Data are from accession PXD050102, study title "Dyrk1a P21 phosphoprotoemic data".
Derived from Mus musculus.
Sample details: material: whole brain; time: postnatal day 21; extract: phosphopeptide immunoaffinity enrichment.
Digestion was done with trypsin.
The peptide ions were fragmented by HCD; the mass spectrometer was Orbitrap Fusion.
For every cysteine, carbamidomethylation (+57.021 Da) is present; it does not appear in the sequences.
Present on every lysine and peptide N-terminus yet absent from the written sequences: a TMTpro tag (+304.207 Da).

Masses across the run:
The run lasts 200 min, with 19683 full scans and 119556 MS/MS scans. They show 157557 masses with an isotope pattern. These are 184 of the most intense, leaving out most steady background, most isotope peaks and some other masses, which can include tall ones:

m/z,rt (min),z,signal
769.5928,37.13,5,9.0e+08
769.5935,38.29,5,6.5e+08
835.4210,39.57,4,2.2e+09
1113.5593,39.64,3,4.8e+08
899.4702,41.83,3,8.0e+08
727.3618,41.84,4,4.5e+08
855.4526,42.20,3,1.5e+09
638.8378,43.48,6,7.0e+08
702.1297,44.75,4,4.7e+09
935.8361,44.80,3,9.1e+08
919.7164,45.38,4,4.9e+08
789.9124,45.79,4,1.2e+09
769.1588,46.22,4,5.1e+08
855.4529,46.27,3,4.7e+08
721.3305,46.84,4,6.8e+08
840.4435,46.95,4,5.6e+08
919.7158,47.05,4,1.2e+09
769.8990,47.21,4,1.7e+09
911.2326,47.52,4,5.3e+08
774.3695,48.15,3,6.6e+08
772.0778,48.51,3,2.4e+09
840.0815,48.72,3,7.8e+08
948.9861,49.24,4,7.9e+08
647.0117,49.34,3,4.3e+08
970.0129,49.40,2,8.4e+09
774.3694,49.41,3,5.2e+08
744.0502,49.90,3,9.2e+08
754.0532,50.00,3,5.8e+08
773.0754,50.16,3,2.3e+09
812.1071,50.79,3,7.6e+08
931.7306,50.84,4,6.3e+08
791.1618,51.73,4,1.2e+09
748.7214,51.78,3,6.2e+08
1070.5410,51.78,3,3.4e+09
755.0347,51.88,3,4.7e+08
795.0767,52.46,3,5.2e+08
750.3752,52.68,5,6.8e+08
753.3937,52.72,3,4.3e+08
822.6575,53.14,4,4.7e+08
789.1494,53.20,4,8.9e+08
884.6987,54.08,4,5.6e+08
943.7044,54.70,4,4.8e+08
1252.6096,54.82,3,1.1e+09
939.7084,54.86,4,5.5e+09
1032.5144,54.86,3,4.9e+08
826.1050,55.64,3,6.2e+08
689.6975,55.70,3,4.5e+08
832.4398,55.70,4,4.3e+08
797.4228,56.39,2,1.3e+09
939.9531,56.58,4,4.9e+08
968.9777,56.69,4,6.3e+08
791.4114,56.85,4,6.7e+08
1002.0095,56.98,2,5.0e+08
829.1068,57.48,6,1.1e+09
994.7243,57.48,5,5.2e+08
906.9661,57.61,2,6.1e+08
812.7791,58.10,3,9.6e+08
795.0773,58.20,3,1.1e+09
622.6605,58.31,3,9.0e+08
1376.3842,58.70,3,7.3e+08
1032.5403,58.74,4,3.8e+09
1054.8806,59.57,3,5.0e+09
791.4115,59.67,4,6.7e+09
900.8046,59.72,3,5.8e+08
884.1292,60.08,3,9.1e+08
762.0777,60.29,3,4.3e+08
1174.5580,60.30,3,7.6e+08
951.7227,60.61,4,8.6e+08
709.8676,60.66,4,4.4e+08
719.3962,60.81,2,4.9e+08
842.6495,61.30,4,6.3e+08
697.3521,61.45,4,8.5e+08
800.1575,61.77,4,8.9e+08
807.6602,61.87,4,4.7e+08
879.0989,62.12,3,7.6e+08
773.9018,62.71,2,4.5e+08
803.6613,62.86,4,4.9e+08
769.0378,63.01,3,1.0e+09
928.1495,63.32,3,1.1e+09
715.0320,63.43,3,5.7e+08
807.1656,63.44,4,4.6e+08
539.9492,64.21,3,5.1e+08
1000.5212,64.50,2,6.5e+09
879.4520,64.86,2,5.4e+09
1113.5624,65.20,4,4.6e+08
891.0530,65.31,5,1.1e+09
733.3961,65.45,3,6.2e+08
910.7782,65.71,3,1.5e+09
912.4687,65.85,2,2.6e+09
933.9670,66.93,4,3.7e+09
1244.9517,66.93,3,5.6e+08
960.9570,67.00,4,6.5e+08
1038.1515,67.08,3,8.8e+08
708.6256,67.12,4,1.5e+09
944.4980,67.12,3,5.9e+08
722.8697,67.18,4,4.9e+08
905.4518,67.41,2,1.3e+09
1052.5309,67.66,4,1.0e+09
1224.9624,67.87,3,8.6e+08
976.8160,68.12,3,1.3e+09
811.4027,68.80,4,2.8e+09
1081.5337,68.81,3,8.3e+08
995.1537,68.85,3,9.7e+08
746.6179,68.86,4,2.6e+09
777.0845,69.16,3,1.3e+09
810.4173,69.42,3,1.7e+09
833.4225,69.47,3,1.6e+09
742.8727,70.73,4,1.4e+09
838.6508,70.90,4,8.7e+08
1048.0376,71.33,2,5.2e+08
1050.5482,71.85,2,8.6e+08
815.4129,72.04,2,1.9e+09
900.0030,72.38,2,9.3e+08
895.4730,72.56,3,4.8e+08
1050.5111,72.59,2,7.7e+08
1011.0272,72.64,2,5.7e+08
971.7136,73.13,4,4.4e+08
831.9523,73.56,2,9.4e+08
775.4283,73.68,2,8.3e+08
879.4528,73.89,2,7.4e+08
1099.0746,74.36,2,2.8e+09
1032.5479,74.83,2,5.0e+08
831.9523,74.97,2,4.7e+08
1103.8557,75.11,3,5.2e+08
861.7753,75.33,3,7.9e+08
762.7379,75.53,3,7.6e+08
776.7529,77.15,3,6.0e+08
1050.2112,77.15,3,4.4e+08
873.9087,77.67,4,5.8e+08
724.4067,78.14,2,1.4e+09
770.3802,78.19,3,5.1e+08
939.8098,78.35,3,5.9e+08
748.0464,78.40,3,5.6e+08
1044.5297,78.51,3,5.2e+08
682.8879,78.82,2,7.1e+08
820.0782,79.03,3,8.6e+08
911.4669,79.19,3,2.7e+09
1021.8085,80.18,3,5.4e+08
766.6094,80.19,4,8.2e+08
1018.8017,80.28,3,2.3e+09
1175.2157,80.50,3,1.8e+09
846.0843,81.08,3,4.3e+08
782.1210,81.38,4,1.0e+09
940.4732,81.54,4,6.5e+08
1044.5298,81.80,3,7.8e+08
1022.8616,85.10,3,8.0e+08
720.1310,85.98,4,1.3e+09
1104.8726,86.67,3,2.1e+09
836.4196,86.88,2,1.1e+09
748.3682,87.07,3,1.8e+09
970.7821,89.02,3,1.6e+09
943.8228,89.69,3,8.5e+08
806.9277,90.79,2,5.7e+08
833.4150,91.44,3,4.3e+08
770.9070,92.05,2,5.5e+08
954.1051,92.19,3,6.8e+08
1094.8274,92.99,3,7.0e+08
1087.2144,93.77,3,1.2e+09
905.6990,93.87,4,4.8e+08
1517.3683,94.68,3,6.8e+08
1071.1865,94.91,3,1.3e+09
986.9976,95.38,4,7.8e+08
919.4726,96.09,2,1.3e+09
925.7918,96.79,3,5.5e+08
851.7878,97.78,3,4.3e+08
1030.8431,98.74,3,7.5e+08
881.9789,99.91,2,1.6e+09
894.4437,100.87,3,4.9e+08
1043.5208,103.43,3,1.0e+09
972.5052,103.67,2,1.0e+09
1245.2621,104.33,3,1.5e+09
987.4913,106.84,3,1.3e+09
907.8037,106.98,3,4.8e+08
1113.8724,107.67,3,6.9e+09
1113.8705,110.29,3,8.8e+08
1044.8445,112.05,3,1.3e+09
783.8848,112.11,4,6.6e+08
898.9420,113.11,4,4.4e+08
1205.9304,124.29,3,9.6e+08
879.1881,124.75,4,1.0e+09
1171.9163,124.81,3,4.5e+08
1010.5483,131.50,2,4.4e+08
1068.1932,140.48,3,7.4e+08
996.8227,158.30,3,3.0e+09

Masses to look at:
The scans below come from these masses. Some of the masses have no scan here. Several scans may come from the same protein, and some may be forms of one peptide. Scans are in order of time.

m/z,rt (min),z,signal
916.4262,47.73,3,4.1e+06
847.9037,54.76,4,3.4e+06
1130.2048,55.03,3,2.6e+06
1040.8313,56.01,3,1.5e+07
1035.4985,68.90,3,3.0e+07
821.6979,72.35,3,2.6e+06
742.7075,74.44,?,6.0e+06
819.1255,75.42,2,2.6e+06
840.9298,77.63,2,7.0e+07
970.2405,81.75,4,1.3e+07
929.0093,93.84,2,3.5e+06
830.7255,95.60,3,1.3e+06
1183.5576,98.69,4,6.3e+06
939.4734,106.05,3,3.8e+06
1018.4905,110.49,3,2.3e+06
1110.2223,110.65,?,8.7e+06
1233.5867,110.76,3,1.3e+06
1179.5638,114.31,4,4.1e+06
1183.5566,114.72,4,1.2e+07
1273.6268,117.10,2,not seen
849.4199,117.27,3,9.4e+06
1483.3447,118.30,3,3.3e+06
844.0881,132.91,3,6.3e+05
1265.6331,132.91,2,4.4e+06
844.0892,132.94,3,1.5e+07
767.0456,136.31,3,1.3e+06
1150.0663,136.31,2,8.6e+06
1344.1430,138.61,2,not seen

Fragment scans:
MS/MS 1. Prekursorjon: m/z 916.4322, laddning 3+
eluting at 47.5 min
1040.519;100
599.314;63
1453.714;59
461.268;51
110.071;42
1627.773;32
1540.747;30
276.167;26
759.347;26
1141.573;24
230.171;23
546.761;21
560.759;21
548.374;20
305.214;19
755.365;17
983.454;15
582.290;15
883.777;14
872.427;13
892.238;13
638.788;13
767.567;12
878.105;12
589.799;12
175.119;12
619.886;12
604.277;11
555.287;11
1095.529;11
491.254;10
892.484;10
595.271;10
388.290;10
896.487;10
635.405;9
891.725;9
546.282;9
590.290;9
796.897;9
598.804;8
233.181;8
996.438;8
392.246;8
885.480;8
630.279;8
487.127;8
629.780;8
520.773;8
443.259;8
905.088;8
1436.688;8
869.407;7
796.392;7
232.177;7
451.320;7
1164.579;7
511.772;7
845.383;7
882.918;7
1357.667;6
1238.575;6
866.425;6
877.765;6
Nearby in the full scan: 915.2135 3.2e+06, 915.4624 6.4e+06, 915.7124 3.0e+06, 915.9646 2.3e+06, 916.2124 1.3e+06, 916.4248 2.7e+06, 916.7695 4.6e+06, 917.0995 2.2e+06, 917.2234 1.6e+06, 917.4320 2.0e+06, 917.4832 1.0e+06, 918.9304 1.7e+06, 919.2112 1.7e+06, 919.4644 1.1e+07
Identified fragments: 110.071 -> immonium H; 175.119 -> y1; 276.167 -> y2; 305.214 -> tag ion; 392.246 -> b1; 461.268 -> b2-H3PO4; 511.772 -> b7-H3PO4^2; 555.287 -> b8-H3PO4^2; 560.759 -> b7^2; 582.290 -> y5-NH3; 595.271 -> b8-H2O^2; 598.804 -> b9-H3PO4^2; 599.314 -> y5; 604.277 -> b8^2; 638.788 -> b9-H2O^2; 755.365 -> b4; 759.347 -> y6; 845.383 -> b13-H2O^2; 869.407 -> b5; 872.427 -> y7; 882.918 -> y16^2; 883.777 -> parent-H3PO4^3; 885.480 -> b6-H3PO4; 983.454 -> b6; 1040.519 -> y9; 1141.573 -> y10; 1436.688 -> y13-NH3; 1453.714 -> y13; 1540.747 -> y14; 1627.773 -> y15
Top hit: SS[+79.9663]PVNNHSSPSQTPALCPPETR (98%)

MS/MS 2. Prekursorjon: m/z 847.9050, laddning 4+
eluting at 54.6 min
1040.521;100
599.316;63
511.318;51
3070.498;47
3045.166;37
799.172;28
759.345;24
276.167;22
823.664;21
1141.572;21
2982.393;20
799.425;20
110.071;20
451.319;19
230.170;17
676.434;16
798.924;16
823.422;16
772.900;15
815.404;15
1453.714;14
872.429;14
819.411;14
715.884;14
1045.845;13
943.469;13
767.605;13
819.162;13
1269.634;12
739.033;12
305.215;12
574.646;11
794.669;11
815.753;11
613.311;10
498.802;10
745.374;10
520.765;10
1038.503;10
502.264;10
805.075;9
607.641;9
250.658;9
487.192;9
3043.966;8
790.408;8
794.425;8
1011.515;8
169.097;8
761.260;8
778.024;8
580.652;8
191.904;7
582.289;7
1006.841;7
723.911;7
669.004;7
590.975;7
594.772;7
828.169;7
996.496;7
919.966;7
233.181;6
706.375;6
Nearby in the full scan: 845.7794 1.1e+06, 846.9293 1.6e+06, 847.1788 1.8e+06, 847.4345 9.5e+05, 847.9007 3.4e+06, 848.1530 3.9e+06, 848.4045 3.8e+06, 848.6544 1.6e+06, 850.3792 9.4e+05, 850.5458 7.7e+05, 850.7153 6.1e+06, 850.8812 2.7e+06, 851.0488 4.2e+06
Against scan 1, this peptide measures about 641.32 Da heavier. The peaks in common include that scan's y2, y5, y6, y7, y9, y10 and y13.
Identified fragments: 110.071 -> immonium H; 169.097 -> int PA; 276.167 -> y2; 305.215 -> tag ion; 502.264 -> y4; 511.318 -> b4-H3PO4^2; 520.765 -> y9^2; 582.289 -> y5-NH3; 599.316 -> y5; 715.884 -> b7^2; 723.911 -> b8-H3PO4^2; 759.345 -> y6; 772.900 -> b8^2; 823.422 -> parent-H3PO4^4; 872.429 -> y7; 943.469 -> y8; 1011.515 -> b13-H3PO4^2; 1040.521 -> y9; 1141.572 -> y10; 1269.634 -> y11; 1453.714 -> y13
Top hit: QKS[+79.9663]SPVN[+0.9840]NHS[+79.9663]SPSQTPALCPPETR (65%) or QKS[+79.9663]SPVNN[+0.9840]HS[+79.9663]SPSQTPALCPPETR (15%)

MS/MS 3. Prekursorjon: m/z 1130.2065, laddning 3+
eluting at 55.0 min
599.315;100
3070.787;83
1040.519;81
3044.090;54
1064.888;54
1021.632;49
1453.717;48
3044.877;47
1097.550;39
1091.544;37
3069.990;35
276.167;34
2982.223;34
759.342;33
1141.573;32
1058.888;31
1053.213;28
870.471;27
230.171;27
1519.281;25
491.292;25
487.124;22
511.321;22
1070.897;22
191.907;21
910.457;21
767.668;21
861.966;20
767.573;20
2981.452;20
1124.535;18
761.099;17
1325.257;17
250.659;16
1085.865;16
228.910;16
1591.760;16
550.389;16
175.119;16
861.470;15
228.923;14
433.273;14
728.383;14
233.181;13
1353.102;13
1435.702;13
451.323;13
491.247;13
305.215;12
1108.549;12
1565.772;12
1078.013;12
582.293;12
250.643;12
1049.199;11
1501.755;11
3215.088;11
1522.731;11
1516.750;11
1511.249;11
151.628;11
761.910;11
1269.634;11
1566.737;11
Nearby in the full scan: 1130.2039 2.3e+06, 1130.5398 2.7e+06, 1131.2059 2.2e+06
Identified fragments: 175.119 -> y1; 276.167 -> y2; 305.215 -> tag ion; 433.273 -> b1; 511.321 -> b4-H3PO4^2; 582.293 -> y5-NH3; 599.315 -> y5; 759.342 -> y6; 1021.632 -> b4-H3PO4; 1040.519 -> y9; 1124.535 -> y10-NH3; 1141.573 -> y10; 1269.634 -> y11; 1435.702 -> y13-H2O; 1453.717 -> y13; 1522.731 -> y14-H3PO4
Top hit: QKSS[+79.9663]PVNNHSS[+79.9663]PSQTPALCPPETR as its M+1 isotope (70%) or QKS[+79.9663]SPVNNHSS[+79.9663]PSQTPALCPPETR as its M+1 isotope (15%)
The site of the modification is ambiguous.

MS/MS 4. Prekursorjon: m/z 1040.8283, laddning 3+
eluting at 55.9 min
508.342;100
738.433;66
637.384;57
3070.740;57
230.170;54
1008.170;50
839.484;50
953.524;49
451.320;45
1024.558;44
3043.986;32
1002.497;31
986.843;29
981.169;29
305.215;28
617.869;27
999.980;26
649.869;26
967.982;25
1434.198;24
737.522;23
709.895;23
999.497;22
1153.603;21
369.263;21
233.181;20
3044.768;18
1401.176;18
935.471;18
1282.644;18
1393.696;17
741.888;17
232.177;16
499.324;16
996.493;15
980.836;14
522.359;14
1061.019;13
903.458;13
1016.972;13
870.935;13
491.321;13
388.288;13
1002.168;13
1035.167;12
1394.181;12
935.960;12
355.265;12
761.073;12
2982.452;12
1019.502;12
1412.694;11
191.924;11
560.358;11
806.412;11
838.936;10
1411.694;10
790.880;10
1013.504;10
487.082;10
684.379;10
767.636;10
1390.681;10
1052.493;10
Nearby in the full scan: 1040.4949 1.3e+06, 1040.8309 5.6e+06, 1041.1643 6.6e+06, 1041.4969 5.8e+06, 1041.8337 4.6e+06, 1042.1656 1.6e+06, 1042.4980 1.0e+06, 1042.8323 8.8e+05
Identified fragments: 305.215 -> tag ion; 369.263 -> b1^2; 451.320 -> y1; 491.321 -> y2-NH3; 499.324 -> b3^2; 508.342 -> y2; 637.384 -> y3; 649.869 -> b6^2; 684.379 -> b7-H3PO4^2; 737.522 -> b1; 738.433 -> y4; 741.888 -> b8-H3PO4^2; 790.880 -> b8^2; 806.412 -> b9-H3PO4^2; 839.484 -> y5; 870.935 -> b10-H3PO4^2; 953.524 -> y6; 999.980 -> b12-H3PO4^2; 1008.170 -> parent-H3PO4^3; 1019.502 -> parent-CH4SO^3; 1024.558 -> y7; 1153.603 -> y8; 1282.644 -> y9; 1411.694 -> y10; 1412.694 -> y10 13C
Top hit: KM[+15.9949]LGEDS[+79.9663]DEEEEANTTEGK (99%)

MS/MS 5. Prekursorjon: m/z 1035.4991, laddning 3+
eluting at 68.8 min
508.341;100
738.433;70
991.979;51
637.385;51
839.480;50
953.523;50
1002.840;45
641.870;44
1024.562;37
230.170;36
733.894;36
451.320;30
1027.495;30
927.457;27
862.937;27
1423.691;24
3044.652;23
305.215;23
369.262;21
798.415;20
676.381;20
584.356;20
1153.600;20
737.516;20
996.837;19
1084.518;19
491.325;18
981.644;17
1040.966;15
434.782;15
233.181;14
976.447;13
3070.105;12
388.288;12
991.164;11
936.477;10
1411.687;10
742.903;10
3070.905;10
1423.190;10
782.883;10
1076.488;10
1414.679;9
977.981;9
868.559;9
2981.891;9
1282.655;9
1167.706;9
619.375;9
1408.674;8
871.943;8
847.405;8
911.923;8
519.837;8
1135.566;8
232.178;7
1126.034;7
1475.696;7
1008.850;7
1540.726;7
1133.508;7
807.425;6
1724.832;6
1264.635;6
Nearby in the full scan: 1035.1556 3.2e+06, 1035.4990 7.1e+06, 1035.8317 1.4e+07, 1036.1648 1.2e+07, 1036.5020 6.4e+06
Relative to scan 4, this peptide measures about 15.99 Da lighter. Shared peaks include that scan's y3, y4, y5, y6, y7, y8, y9 and y10. Shifted by that mass, divided by the ion's charge: that scan's b3^2 to 491.325, b6^2 to 641.870, b8^2 to 782.883.
Identified fragments: 305.215 -> tag ion; 369.262 -> b1^2; 434.782 -> b2^2; 451.320 -> y1; 491.325 -> b3^2; 508.341 -> y2; 519.837 -> b4^2; 584.356 -> b5^2; 619.375 -> y3-H2O; 637.385 -> y3; 641.870 -> b6^2; 676.381 -> b7-H3PO4^2; 733.894 -> b8-H3PO4^2; 737.516 -> b1; 738.433 -> y4; 782.883 -> b8^2; 798.415 -> b9-H3PO4^2; 839.480 -> y5; 847.405 -> b9^2; 862.937 -> b10-H3PO4^2; 868.559 -> b2; 911.923 -> b10^2; 927.457 -> b11-H3PO4^2; 953.523 -> y6; 976.447 -> b11^2; 981.644 -> b3; 991.979 -> b12-H3PO4^2; 1002.840 -> parent-H3PO4^3; 1024.562 -> y7; 1027.495 -> b13-H3PO4^2; 1040.966 -> b12^2; 1076.488 -> b13^2; 1084.518 -> b14-H3PO4^2; 1133.508 -> b14^2; 1153.600 -> y8; 1167.706 -> b5; 1264.635 -> y9-H2O; 1282.655 -> y9; 1411.687 -> y10; 1540.726 -> y11
Top hit: KMLGEDS[+79.9663]DEEEEANTTEGK (99%)

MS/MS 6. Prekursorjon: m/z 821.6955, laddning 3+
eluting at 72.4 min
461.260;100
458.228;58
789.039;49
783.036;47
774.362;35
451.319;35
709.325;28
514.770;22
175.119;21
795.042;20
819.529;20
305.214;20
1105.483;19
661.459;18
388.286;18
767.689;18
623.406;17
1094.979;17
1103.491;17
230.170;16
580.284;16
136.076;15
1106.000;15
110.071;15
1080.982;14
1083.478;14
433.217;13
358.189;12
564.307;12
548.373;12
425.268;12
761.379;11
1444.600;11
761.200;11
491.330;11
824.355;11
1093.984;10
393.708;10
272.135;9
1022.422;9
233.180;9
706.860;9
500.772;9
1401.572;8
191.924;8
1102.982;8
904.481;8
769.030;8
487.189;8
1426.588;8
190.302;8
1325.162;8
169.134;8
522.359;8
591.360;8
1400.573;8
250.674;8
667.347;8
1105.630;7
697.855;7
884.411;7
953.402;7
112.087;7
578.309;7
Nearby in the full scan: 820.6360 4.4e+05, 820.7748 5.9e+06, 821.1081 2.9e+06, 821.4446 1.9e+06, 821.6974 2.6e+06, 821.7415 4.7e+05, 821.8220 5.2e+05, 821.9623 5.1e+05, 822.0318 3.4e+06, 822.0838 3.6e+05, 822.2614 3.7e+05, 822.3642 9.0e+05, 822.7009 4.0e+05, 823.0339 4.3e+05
Identified fragments: 112.087 -> immonium R-NH3; 136.076 -> immonium Y; 175.119 -> y1; 272.135 -> y2-NH3; 305.214 -> tag ion; 433.217 -> y4; 461.260 -> b5^2; 578.309 -> b7^2; 580.284 -> y5; 591.360 -> b2-NH3; 706.860 -> b10-H3PO4^2; 709.325 -> y6; 789.039 -> parent-H3PO4^3; 824.355 -> y7; 904.481 -> b5-NH3; 953.402 -> y8; 1022.422 -> y9-H3PO4; 1444.600 -> y13-H3PO4
Top hit: RFPTDYASTS[+79.9663]EDEFGSNR (75%) or RFPTDYAS[+79.9663]TSEDEFGSNR (15%) or RFPTDYAST[+79.9663]SEDEFGSNR (5%)
The site of the modification is ambiguous.

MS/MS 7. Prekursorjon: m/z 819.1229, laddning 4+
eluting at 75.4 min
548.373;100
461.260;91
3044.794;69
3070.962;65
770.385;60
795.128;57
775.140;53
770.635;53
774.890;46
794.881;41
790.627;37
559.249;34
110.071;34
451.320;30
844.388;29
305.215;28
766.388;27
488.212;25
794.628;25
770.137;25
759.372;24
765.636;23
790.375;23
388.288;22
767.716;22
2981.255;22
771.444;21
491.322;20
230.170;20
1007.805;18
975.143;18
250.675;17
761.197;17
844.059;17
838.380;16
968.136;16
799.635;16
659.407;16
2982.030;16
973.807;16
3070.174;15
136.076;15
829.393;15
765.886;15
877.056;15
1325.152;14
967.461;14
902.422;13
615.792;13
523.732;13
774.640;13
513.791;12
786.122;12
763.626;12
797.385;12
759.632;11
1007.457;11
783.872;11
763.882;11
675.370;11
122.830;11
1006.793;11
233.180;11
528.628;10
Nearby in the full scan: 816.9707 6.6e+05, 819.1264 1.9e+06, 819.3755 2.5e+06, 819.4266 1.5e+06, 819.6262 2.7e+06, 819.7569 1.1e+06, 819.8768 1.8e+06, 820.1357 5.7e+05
Identified fragments: 136.076 -> immonium Y; 305.215 -> tag ion; 451.320 -> y1; 461.260 -> b5^2; 548.373 -> y2; 794.628 -> parent-H3PO4^4; 794.881 -> parent-H3PO4^4 13C; 795.128 -> parent-H3PO4^4 13C2; 829.393 -> b12-NH3^2; 902.422 -> b13^2; 967.461 -> b14-NH3^2
Top hit: RFPTDYASTSEDEFGS[+79.9663]NRNS[+79.9663]PK (40%) or RFPTDY[+79.9663]ASTSEDEFGSNRNS[+79.9663]PK (5%)
The site of the modification is ambiguous.

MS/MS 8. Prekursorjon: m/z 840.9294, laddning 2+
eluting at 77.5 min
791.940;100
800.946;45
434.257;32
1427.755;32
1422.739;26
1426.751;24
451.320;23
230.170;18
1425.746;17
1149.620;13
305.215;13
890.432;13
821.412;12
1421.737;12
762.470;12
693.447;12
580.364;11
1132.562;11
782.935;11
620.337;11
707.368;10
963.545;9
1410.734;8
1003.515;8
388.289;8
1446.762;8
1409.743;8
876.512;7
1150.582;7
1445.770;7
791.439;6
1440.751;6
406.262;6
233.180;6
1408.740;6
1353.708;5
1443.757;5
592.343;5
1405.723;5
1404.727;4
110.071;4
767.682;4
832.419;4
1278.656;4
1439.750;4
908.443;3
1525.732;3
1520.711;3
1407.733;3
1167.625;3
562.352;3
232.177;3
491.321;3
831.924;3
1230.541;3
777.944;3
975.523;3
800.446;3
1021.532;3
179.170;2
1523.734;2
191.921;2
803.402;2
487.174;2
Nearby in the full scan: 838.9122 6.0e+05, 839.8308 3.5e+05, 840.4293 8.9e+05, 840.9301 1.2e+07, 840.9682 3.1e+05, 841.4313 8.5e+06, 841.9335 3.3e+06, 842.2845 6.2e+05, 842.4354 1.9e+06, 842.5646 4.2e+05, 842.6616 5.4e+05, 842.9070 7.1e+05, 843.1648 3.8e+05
Identified fragments: 305.215 -> tag ion; 406.262 -> a1; 434.257 -> b1; 451.320 -> y1; 562.352 -> y2-H2O; 580.364 -> y2; 592.343 -> a2; 620.337 -> b2; 693.447 -> y3; 707.368 -> b3; 762.470 -> y4-H3PO4; 791.940 -> parent-H3PO4^2; 803.402 -> b4-H2O; 821.412 -> b4; 831.924 -> parent-H2O^2; 832.419 -> parent-NH3^2; 876.512 -> y5-H3PO4; 890.432 -> b5-H3PO4; 963.545 -> y6-H3PO4; 1003.515 -> b6-H3PO4; 1132.562 -> b7-H3PO4; 1149.620 -> y7-H3PO4; 1230.541 -> b7
Top hit: EWSNS[+79.9663]LEK (99%)

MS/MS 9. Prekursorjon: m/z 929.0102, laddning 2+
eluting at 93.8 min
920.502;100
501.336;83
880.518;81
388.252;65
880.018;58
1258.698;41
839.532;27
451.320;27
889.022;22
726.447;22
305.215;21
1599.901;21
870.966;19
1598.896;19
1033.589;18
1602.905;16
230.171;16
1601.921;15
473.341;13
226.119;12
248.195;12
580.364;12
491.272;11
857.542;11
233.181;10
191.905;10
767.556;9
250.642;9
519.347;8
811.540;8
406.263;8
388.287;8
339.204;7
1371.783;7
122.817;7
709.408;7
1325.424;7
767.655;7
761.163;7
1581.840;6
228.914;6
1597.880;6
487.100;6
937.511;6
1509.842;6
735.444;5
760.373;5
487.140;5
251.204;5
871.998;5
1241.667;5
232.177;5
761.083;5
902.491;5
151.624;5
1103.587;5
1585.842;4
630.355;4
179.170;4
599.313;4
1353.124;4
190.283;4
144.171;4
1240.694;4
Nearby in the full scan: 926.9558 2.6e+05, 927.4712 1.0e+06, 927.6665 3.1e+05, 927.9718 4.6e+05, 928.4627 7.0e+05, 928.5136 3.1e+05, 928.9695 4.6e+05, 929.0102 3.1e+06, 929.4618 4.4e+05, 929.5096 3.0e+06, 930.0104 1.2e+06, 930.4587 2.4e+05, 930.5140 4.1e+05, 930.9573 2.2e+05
Identified fragments: 226.119 -> int PQ; 305.215 -> tag ion; 339.204 -> int LPQ; 451.320 -> y1; 501.336 -> b2-H3PO4; 580.364 -> y2; 599.313 -> b2; 709.408 -> y3; 726.447 -> b4-H3PO4; 839.532 -> b5-H3PO4; 880.018 -> parent-H3PO4^2; 880.518 -> parent-H3PO4^2 13C; 902.491 -> y5-H2O; 920.502 -> y5; 937.511 -> b5; 1033.589 -> y6; 1240.694 -> y8-H2O; 1241.667 -> y8-NH3; 1258.698 -> y8; 1371.783 -> y9
Top hit: T[+79.9663]LPQLPNEEK (99%)

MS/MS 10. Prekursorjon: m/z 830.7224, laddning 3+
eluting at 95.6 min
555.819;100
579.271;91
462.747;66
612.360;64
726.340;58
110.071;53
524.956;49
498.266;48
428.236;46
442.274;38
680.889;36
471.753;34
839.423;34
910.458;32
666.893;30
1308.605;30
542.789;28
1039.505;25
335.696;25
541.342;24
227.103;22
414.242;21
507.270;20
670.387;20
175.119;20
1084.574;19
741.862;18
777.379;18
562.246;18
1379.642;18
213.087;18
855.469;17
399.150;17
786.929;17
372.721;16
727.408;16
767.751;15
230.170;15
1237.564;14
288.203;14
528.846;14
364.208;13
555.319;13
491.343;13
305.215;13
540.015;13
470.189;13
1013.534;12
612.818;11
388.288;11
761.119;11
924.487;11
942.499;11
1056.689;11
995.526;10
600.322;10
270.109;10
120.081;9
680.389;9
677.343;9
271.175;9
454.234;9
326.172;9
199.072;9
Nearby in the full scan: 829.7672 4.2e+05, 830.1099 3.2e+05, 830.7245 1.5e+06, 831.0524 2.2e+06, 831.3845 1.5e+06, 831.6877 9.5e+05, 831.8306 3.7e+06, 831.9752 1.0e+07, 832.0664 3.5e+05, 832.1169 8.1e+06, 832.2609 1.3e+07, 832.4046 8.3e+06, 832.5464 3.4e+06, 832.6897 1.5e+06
Identified fragments: 110.071 -> immonium H; 120.081 -> immonium F; 175.119 -> y1; 271.175 -> b2^2; 305.215 -> tag ion; 335.696 -> b3^2; 364.208 -> b4^2; 428.236 -> b5^2; 442.274 -> b1; 462.747 -> b6-H2O^2; 471.753 -> b6^2; 498.266 -> b7-H2O^2; 507.270 -> b7^2; 541.342 -> b2; 542.789 -> b8^2; 562.246 -> y4-NH3; 579.271 -> y4; 612.818 -> b10-H3PO4^2; 670.387 -> b3; 677.343 -> b11-H3PO4^2; 726.340 -> y5; 727.408 -> b4; 741.862 -> b12-H3PO4^2; 777.379 -> b13-H3PO4^2; 839.423 -> y6; 855.469 -> b5; 910.458 -> y7; 924.487 -> b6-H2O; 942.499 -> b6; 995.526 -> b7-H2O; 1013.534 -> b7; 1039.505 -> y8; 1084.574 -> b8; 1237.564 -> y10-H3PO4; 1308.605 -> y11-H3PO4; 1379.642 -> y12-H3PO4
Top hit: HVEGQSAAAS[+79.9663]EEALFPFCR (99%)

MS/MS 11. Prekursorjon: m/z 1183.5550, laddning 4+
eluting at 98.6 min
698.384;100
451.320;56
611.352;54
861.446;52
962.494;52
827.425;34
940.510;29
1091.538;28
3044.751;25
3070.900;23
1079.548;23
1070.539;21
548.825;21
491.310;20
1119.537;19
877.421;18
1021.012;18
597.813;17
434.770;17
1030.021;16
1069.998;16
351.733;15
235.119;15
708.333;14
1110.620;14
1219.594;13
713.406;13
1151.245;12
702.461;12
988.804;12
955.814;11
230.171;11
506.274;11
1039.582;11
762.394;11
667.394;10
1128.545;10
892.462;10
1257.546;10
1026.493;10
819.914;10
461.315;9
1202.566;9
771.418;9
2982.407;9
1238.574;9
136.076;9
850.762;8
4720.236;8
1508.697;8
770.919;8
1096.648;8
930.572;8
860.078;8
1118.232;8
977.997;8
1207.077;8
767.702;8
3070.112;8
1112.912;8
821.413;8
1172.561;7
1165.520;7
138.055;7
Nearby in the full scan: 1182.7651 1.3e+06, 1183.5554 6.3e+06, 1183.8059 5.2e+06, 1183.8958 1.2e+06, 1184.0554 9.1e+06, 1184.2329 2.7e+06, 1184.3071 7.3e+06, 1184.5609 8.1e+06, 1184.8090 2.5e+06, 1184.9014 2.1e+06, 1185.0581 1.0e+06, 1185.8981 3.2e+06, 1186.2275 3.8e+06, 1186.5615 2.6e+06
Identified fragments: 136.076 -> immonium Y; 235.119 -> int PH; 351.733 -> b3^2; 434.770 -> b5-H3PO4^2; 451.320 -> y1; 491.310 -> b6-H3PO4^2; 506.274 -> int PHSAI; 548.825 -> b7-H3PO4^2; 597.813 -> b7^2; 611.352 -> y2; 698.384 -> y3; 702.461 -> b3; 713.406 -> b10-H3PO4^2; 762.394 -> b10^2; 770.919 -> b11-H3PO4^2; 771.418 -> b11-H3PO4^2 13C; 819.914 -> b11^2; 861.446 -> y4; 877.421 -> b12^2; 892.462 -> b13-H3PO4^2; 962.494 -> y5; 1026.493 -> b15-H2O^2; 1030.021 -> b16-H3PO4^2; 1069.998 -> b16-H2O^2; 1079.548 -> b17-H3PO4^2; 1091.538 -> y6; 1096.648 -> b7-H3PO4; 1119.537 -> b17-H2O^2; 1128.545 -> b17^2; 1202.566 -> y7-NH3; 1219.594 -> y7; 1238.574 -> y19^2; 1508.697 -> y10
Top hit: IRQPS[+79.9663]IDLTDDDQTSSVPHSAISDIM[+15.9949]SSDQETYSCK (98%)

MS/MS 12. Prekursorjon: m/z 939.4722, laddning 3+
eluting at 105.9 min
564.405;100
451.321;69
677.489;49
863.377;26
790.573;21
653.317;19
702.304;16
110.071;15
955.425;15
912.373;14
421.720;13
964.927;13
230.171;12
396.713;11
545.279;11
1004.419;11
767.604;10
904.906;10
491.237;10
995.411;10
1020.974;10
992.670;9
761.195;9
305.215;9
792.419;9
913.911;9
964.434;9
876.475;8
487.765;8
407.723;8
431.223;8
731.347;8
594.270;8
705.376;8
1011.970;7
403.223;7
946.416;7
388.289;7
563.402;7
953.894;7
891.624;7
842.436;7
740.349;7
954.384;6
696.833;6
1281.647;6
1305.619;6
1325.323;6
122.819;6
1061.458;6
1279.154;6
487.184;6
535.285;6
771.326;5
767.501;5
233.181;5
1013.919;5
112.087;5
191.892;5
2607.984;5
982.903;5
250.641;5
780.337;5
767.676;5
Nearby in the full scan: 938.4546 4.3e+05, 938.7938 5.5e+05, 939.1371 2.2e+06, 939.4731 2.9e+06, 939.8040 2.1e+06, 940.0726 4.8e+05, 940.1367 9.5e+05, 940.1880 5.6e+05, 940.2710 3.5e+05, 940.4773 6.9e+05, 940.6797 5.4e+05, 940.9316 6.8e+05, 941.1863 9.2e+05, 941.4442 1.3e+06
Identified fragments: 112.087 -> immonium R-NH3; 305.215 -> tag ion; 396.713 -> b4^2; 431.223 -> b5-H3PO4^2; 451.321 -> y1; 487.765 -> b6-H3PO4^2; 545.279 -> b7-H3PO4^2; 564.405 -> y2; 594.270 -> b7^2; 653.317 -> b9-H3PO4^2; 677.489 -> y3; 696.833 -> b10-H3PO4^2; 702.304 -> b9^2; 740.349 -> b11-H3PO4^2; 780.337 -> b11-H2O^2; 790.573 -> y4; 792.419 -> b4; 863.377 -> b13-H3PO4^2; 891.624 -> y5; 912.373 -> b13^2; 913.911 -> b14-H3PO4^2; 953.894 -> b14-H2O^2; 954.384 -> b14-NH3^2; 964.434 -> b15-H3PO4^2; 964.927 -> b15-H3PO4^2 13C; 992.670 -> y6; 1004.419 -> b15-H2O^2; 1020.974 -> b16-H3PO4^2; 1305.619 -> b9-H3PO4
Top hit: ERSDS[+79.9663]LDTDSSMDTTLILK as its M+1 isotope (99%)

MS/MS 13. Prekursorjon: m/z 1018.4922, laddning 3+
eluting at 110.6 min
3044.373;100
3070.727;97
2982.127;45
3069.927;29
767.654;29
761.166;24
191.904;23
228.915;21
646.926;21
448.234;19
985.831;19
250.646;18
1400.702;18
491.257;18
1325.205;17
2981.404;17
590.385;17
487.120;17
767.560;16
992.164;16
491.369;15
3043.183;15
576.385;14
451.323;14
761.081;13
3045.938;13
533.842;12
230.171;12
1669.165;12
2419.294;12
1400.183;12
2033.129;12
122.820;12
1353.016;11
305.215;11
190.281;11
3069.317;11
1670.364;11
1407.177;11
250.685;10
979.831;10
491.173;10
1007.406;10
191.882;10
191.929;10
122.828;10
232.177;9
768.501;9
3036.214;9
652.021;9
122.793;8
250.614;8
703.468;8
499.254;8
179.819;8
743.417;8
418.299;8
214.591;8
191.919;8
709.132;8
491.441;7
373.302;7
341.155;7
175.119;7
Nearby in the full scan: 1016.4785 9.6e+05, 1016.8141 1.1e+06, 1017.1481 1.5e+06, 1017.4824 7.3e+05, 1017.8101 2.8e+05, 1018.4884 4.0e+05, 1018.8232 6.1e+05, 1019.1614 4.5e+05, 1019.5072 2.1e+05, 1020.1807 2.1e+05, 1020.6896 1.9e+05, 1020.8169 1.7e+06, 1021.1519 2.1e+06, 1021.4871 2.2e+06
Identified fragments: 175.119 -> y1; 305.215 -> tag ion; 418.299 -> b1; 448.234 -> y3; 533.842 -> b4^2; 590.385 -> b5^2; 646.926 -> b6^2; 703.468 -> b7^2; 985.831 -> parent-H3PO4^3; 1007.406 -> y8
Top hit: IKESLLLEDS[+79.9663]DDEEEGDLCR (90%)

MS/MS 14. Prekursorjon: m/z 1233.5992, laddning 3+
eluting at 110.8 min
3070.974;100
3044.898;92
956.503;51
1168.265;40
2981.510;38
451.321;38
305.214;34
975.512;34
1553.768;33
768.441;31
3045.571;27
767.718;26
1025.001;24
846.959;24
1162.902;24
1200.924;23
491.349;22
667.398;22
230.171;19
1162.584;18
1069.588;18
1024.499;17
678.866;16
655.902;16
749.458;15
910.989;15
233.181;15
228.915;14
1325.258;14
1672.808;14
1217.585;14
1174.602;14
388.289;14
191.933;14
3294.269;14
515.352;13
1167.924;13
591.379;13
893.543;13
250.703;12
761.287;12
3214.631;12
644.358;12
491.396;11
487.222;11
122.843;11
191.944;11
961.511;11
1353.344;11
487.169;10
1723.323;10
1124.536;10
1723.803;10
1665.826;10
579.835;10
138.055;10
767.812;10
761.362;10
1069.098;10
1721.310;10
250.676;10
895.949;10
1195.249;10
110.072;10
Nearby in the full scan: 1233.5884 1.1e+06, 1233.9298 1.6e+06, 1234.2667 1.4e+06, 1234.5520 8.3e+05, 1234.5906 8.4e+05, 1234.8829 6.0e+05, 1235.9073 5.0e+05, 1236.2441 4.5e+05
Identified fragments: no assignments
Top hit: no peptide assigned

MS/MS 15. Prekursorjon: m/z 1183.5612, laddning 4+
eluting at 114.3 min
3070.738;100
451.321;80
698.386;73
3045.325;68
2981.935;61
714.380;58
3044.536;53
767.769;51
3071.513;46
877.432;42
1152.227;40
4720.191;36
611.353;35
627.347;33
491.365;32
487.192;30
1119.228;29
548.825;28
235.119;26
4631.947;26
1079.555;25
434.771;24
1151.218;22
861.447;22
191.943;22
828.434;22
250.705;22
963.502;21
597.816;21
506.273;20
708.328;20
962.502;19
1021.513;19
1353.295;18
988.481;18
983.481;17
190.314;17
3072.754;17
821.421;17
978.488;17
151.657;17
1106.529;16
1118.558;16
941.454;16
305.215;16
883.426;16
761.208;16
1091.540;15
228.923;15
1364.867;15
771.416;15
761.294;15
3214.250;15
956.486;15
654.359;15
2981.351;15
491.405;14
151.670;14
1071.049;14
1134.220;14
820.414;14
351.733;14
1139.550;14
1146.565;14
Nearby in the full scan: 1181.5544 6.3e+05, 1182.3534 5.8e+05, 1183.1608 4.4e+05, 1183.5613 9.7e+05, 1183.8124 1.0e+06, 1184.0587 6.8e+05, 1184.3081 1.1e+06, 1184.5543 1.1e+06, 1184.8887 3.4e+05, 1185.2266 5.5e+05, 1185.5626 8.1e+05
The same precursor as scan 11, but 16 min later. Shared peaks include scan 11's b7^2, b12^2, y1, y2, y3, y4, y5 and y6.
Identified fragments: 305.215 -> tag ion; 351.733 -> b3^2; 434.771 -> b5-H3PO4^2; 451.321 -> y1; 506.273 -> int PHSAI; 548.825 -> b7-H3PO4^2; 597.816 -> b7^2; 611.353 -> y2; 654.359 -> b8^2; 698.386 -> y3; 828.434 -> b12-H3PO4^2; 861.447 -> y4; 877.432 -> b12^2; 883.426 -> b21^3; 941.454 -> b13^2; 962.502 -> y5; 963.502 -> y5 13C; 988.481 -> b24^3; 1079.555 -> b17-H3PO4^2; 1091.540 -> y6
Top hit: IRQPS[+79.9663]IDLTDDDQTSSVPHSAISDIM[+15.9949]SSDQETYSCK (90%)

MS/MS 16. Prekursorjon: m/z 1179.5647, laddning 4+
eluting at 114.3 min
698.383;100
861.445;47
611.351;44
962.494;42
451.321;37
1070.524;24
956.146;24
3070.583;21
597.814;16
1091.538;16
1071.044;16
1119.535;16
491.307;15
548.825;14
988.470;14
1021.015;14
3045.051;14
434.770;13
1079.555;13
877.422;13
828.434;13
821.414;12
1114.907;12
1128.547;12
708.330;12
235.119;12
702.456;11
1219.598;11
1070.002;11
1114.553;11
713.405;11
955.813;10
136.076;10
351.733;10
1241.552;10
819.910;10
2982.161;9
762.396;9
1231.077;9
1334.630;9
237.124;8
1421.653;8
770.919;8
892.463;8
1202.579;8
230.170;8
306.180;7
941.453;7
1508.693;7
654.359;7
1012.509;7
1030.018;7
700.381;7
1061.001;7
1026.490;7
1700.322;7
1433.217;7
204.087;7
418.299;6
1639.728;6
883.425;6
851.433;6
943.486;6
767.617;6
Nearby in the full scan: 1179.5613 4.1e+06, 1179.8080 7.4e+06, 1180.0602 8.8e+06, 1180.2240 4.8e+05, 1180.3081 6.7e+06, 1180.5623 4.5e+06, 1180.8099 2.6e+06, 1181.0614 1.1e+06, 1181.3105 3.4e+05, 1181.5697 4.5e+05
Relative to scan 11, this peptide measures about 15.96 Da lighter. Shared peaks include scan 11's y1, y2, y3, y4, y5, y6, y7 and y10.
Identified fragments: 136.076 -> immonium Y; 235.119 -> int PH; 306.180 -> y2^2; 351.733 -> b3^2; 418.299 -> b1; 434.770 -> b5-H3PO4^2; 451.321 -> y1; 491.307 -> b6-H3PO4^2; 548.825 -> b7-H3PO4^2; 597.814 -> b7^2; 611.351 -> y2; 654.359 -> b8^2; 698.383 -> y3; 702.456 -> b3; 713.405 -> b10-H3PO4^2; 762.396 -> b10^2; 770.919 -> b11-H3PO4^2; 819.910 -> b11^2; 828.434 -> b12-H3PO4^2; 861.445 -> y4; 877.422 -> b12^2; 883.425 -> b21^3; 892.463 -> b13-H3PO4^2; 941.453 -> b13^2; 962.494 -> y5; 988.470 -> b24^3; 1030.018 -> b16-H3PO4^2; 1061.001 -> y16-H2O^2; 1070.002 -> y16^2; 1079.555 -> b17-H3PO4^2; 1091.538 -> y6; 1119.535 -> b17-H2O^2; 1128.547 -> b17^2; 1202.579 -> y7-NH3; 1219.598 -> y7; 1334.630 -> y8; 1421.653 -> y9; 1433.217 -> b24-H3PO4^2; 1508.693 -> y10; 1639.728 -> y11
Top hit: IRQPS[+79.9663]IDLTDDDQTSSVPHSAISDIMSSDQETYSCK (99%)

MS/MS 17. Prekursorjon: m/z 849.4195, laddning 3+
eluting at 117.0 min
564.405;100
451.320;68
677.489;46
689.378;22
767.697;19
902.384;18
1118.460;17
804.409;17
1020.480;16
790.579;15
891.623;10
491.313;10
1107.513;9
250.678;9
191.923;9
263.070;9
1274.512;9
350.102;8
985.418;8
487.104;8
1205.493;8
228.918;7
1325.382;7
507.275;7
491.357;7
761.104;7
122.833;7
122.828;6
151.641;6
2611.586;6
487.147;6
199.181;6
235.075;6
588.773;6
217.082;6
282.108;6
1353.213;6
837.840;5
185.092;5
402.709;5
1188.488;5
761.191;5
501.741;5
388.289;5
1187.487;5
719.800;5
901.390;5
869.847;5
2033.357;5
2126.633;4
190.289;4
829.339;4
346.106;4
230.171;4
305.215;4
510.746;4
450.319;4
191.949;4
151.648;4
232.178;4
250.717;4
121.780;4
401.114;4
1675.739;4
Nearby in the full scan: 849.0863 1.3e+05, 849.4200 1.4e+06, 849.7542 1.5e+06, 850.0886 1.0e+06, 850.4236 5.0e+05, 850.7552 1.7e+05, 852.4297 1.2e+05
Identified fragments: 217.082 -> int DT; 235.075 -> int SM[+15.9949]; 263.070 -> int M[+15.9949]D; 305.215 -> tag ion; 350.102 -> int SM[+15.9949]D; 451.320 -> y1; 564.405 -> y2; 677.489 -> y3; 689.378 -> b4-H3PO4; 790.579 -> y4; 804.409 -> b5-H3PO4; 891.623 -> y5; 902.384 -> b5; 985.418 -> b6-H2O; 1020.480 -> b7-H3PO4; 1107.513 -> b8-H3PO4; 1118.460 -> b7; 1187.487 -> b8-H2O; 1188.488 -> b8-H2O 13C; 1205.493 -> b8; 1274.512 -> b9-H2O
Top hit: S[+79.9663]DSLDTDSSM[+15.9949]DTTLILK (65%) or SDS[+79.9663]LDTDSSM[+15.9949]DTTLILK (35%)
The site of the modification is ambiguous.

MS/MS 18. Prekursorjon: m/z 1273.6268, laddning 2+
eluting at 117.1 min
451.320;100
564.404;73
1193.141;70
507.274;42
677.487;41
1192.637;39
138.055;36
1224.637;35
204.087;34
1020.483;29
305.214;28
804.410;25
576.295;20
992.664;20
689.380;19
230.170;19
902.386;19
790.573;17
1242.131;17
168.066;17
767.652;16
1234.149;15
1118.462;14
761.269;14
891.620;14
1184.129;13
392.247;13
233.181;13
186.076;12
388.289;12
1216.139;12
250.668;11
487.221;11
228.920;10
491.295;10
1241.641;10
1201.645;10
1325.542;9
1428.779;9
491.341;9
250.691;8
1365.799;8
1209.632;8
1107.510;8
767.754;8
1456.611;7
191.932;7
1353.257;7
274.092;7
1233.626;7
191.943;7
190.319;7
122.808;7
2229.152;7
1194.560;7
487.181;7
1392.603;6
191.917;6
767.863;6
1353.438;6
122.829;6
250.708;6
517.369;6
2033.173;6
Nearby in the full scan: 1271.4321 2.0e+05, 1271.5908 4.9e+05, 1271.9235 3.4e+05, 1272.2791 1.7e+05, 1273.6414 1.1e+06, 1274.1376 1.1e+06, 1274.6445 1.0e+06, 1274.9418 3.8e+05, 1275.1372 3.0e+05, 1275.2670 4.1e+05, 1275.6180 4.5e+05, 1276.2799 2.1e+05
Identified fragments: 305.214 -> tag ion; 392.247 -> b1; 451.320 -> y1; 507.274 -> b2; 564.404 -> y2; 576.295 -> b3-H3PO4; 677.487 -> y3; 689.380 -> b4-H3PO4; 790.573 -> y4; 804.410 -> b5-H3PO4; 891.620 -> y5; 902.386 -> b5; 992.664 -> y6; 1020.483 -> y15^2; 1107.510 -> b8-H3PO4; 1118.462 -> b7; 1224.637 -> parent-H3PO4^2; 1456.611 -> b11-H3PO4
Top hit: SDS[+79.9663]LDTDSSM[+15.9949]DTTLILK (98%)

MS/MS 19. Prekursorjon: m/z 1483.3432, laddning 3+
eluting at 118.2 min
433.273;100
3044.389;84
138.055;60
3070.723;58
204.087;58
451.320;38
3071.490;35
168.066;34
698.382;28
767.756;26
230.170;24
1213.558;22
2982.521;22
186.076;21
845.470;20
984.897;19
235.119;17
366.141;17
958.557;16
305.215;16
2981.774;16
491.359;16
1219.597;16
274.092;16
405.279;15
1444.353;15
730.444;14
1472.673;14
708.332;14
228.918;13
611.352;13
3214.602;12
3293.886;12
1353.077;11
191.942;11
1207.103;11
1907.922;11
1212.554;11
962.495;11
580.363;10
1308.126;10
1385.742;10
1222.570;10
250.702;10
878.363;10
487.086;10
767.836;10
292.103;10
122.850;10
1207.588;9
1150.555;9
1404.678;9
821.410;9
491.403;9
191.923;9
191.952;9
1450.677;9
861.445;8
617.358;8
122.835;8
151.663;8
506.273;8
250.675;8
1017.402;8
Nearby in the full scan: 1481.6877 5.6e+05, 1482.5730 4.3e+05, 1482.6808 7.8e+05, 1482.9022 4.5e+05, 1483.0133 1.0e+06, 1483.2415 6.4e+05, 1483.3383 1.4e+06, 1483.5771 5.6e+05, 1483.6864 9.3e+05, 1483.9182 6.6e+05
Identified fragments: 305.215 -> tag ion; 405.279 -> a1; 433.273 -> b1; 451.320 -> y1; 506.273 -> int PHSAI; 611.352 -> y2; 617.358 -> b3; 698.382 -> y3; 730.444 -> b4; 845.470 -> b5; 861.445 -> y4; 958.557 -> b6; 962.495 -> y5; 1219.597 -> y7; 1404.678 -> b10; 1472.673 -> y24-H3PO4^2
Top hit: QPSIDLTDDDQTSSVPHSAISDIMS[+79.9663]SDQETYSCK as its M+2 isotope (15%) or QPSIDLTDDDQTSSVPHSAISDIMSS[+79.9663]DQETYSCK as its M+2 isotope (15%) or QPSIDLTDDDQTSSVPHS[+79.9663]AISDIMSSDQETYSCK as its M+2 isotope (15%) or QPSIDLTDDDQTS[+79.9663]SVPHSAISDIMSSDQETYSCK as its M+2 isotope (10%)
The site of the modification is ambiguous.

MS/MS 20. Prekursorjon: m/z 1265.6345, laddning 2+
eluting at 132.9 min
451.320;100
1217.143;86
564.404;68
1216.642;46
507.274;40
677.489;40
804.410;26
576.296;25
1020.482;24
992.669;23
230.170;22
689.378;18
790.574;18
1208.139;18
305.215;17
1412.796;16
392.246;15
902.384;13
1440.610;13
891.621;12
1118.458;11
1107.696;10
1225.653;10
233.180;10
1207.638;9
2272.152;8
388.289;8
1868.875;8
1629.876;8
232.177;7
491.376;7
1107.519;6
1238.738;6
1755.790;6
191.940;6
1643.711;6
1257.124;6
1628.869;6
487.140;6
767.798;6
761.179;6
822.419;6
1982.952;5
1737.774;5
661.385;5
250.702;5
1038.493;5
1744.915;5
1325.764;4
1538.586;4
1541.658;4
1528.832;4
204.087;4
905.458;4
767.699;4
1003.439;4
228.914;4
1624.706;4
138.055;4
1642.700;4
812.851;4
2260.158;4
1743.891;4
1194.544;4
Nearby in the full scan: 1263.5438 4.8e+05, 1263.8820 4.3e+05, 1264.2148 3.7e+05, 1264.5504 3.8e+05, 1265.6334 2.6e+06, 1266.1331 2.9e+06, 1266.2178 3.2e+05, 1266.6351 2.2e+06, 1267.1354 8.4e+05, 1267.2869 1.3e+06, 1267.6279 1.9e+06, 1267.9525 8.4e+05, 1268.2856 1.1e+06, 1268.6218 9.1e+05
Compared with scan 18, the neutral mass is about 15.98 Da lighter. Shared peaks include scan 18's b5, b7, y1, y2, y3, y4, y5 and y6.
Identified fragments: 305.215 -> tag ion; 392.246 -> b1; 451.320 -> y1; 507.274 -> b2; 564.404 -> y2; 576.296 -> b3-H3PO4; 677.489 -> y3; 689.378 -> b4-H3PO4; 790.574 -> y4; 804.410 -> b5-H3PO4; 891.621 -> y5; 902.384 -> b5; 905.458 -> b6-H3PO4; 992.669 -> y6; 1003.439 -> b6; 1020.482 -> b7-H3PO4; 1107.519 -> b8-H3PO4; 1107.696 -> y7; 1118.458 -> b7; 1194.544 -> b9-H3PO4; 1216.642 -> parent-H3PO4^2; 1217.143 -> parent-H3PO4^2 13C; 1238.738 -> y8; 1257.124 -> parent-NH3^2; 1325.764 -> y9; 1412.796 -> y10; 1440.610 -> b11-H3PO4; 1538.586 -> b11; 1541.658 -> b12-H3PO4; 1628.869 -> y12; 1629.876 -> y12 13C; 1642.700 -> b13-H3PO4; 1643.711 -> b13-H3PO4 13C; 1743.891 -> y13; 1755.790 -> b14-H3PO4; 1868.875 -> b15-H3PO4
Top hit: SDS[+79.9663]LDTDSSMDTTLILK (99%)

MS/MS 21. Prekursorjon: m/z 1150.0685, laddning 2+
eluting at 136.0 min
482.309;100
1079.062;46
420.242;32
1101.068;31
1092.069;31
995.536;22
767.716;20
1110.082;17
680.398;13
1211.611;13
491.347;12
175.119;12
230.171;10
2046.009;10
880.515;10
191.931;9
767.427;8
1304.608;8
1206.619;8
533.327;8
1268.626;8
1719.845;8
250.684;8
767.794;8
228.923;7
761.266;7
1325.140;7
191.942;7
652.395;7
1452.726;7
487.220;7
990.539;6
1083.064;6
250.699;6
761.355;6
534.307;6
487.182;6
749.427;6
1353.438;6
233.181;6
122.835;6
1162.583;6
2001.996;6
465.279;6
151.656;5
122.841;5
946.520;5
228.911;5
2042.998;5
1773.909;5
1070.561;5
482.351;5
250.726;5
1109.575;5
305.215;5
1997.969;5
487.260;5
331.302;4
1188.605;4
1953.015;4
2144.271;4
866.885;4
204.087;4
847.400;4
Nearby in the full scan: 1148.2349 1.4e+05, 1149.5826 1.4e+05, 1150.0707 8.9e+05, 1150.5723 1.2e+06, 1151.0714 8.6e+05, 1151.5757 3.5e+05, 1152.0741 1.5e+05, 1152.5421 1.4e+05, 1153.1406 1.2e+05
Identified fragments: 175.119 -> y1; 305.215 -> tag ion; 420.242 -> b1; 465.279 -> y4-NH3; 482.309 -> y4; 533.327 -> b2; 652.395 -> a3; 680.398 -> b3; 767.427 -> b4; 847.400 -> y7; 880.515 -> b5; 990.539 -> y10-H3PO4; 995.536 -> b6; 1101.068 -> parent-H3PO4^2; 1206.619 -> y12-H3PO4; 1211.611 -> b8; 1268.626 -> b9; 1452.726 -> b11; 1719.845 -> b14-H3PO4
Top hit: DLFSLDSEGPSPTS[+79.9663]PPLR (95%)

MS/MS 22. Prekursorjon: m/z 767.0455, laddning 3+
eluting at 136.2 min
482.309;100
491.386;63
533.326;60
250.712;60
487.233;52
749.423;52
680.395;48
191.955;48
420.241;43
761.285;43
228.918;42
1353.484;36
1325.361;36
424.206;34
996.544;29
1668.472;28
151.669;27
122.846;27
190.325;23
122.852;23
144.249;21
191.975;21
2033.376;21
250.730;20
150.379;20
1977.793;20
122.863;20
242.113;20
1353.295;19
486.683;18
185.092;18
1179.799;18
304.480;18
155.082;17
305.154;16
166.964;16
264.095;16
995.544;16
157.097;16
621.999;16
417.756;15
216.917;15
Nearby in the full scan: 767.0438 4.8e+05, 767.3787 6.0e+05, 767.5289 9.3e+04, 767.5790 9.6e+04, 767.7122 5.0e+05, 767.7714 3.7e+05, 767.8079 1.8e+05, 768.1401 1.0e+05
The same neutral mass as scan 21, at another charge and at about the same time. The peaks in common include that scan's b1, b2, b3, b6 and y4.
Identified fragments: 242.113 -> int GPS; 420.241 -> b1; 424.206 -> y7^2; 482.309 -> y4; 533.326 -> b2; 680.395 -> b3; 749.423 -> b4-H2O; 995.544 -> b6
Top hit: DLFSLDSEGPSPTS[+79.9663]PPLR (80%) or DLFSLDSEGPSPT[+79.9663]SPPLR (10%)
The site of the modification is ambiguous.

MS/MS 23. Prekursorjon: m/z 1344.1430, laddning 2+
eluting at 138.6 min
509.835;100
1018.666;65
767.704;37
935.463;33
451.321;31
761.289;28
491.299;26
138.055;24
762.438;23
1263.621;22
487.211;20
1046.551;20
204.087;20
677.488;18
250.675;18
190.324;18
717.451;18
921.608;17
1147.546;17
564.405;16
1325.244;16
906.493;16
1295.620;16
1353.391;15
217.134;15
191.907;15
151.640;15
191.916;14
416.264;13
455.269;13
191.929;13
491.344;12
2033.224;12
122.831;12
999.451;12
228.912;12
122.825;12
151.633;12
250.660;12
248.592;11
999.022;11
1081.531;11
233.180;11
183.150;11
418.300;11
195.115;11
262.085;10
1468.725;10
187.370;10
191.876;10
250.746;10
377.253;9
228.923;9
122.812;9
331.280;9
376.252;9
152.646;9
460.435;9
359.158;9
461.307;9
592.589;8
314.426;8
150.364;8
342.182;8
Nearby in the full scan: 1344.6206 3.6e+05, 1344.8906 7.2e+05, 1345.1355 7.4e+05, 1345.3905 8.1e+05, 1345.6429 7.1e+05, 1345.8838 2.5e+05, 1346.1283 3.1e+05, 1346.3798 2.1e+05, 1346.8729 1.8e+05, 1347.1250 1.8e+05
Identified fragments: no assignments
Top hit: no reliable match

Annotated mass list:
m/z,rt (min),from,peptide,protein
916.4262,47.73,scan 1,SS[+79.9663]PVNNHSSPSQTPALCPPETR,Cep170
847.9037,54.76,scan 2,QKS[+79.9663]SPVN[+0.9840]NHS[+79.9663]SPSQTPALCPPETR (uncertain),"Cep170, if the peptide is right"
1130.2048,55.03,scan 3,QKSS[+79.9663]PVNNHSS[+79.9663]PSQTPALCPPETR as its M+1 isotope (uncertain),"Cep170, if the peptide is right"
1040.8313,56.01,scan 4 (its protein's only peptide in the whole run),KM[+15.9949]LGEDS[+79.9663]DEEEEANTTEGK,Slc4a1ap (rests on one peptide)
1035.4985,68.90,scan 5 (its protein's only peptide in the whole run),KMLGEDS[+79.9663]DEEEEANTTEGK,Slc4a1ap (rests on one peptide)
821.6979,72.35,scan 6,RFPTDYASTS[+79.9663]EDEFGSNR (site uncertain),Cep170
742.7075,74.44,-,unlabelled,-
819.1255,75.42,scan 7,RFPTDYASTSEDEFGS[+79.9663]NRNS[+79.9663]PK (only a guess),"Cep170, if the peptide is right"
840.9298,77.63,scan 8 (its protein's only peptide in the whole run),EWSNS[+79.9663]LEK,Traf3 (rests on one peptide)
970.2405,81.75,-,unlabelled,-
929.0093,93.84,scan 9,T[+79.9663]LPQLPNEEK,Cep170
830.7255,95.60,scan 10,HVEGQSAAAS[+79.9663]EEALFPFCR,Cep170
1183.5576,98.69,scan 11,IRQPS[+79.9663]IDLTDDDQTSSVPHSAISDIM[+15.9949]SSDQETYSCK,Cep170
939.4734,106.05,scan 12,ERSDS[+79.9663]LDTDSSMDTTLILK as its M+1 isotope,Cep170
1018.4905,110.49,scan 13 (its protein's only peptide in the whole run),IKESLLLEDS[+79.9663]DDEEEGDLCR,Marchf7 (rests on one peptide)
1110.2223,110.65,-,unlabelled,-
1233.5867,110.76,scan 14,unlabelled,-
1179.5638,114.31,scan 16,IRQPS[+79.9663]IDLTDDDQTSSVPHSAISDIMSSDQETYSCK,Cep170
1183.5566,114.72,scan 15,IRQPS[+79.9663]IDLTDDDQTSSVPHSAISDIM[+15.9949]SSDQETYSCK,Cep170
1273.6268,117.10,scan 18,SDS[+79.9663]LDTDSSM[+15.9949]DTTLILK,Cep170
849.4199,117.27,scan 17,S[+79.9663]DSLDTDSSM[+15.9949]DTTLILK (site uncertain),Cep170
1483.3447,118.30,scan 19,QPSIDLTDDDQTSSVPHSAISDIMS[+79.9663]SDQETYSCK as its M+2 isotope (only a guess),"Cep170, if the peptide is right"
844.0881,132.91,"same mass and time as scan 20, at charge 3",SDS[+79.9663]LDTDSSMDTTLILK,Cep170
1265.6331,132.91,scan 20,SDS[+79.9663]LDTDSSMDTTLILK,Cep170
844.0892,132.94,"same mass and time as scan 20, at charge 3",SDS[+79.9663]LDTDSSMDTTLILK,Cep170
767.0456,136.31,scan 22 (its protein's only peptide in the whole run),DLFSLDSEGPSPTS[+79.9663]PPLR (site uncertain),Pagr1a (rests on one peptide)
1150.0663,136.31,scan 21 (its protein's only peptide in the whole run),DLFSLDSEGPSPTS[+79.9663]PPLR,Pagr1a (rests on one peptide)
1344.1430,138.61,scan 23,unlabelled,-

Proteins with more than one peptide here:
- Scans 1, 6, 9, 10, 11, 12, 15, 16, 17, 18 and 20: 7 peptides of Centrosomal protein of 170 kDa (Cep170, Q6A065). These scans cover residues 217-235, 639-648, 868-886, 1004-1039, 1222-1239 and 1521-1542 of its 1588 residues. Scans 2, 3, 7 and 19 may belong here too.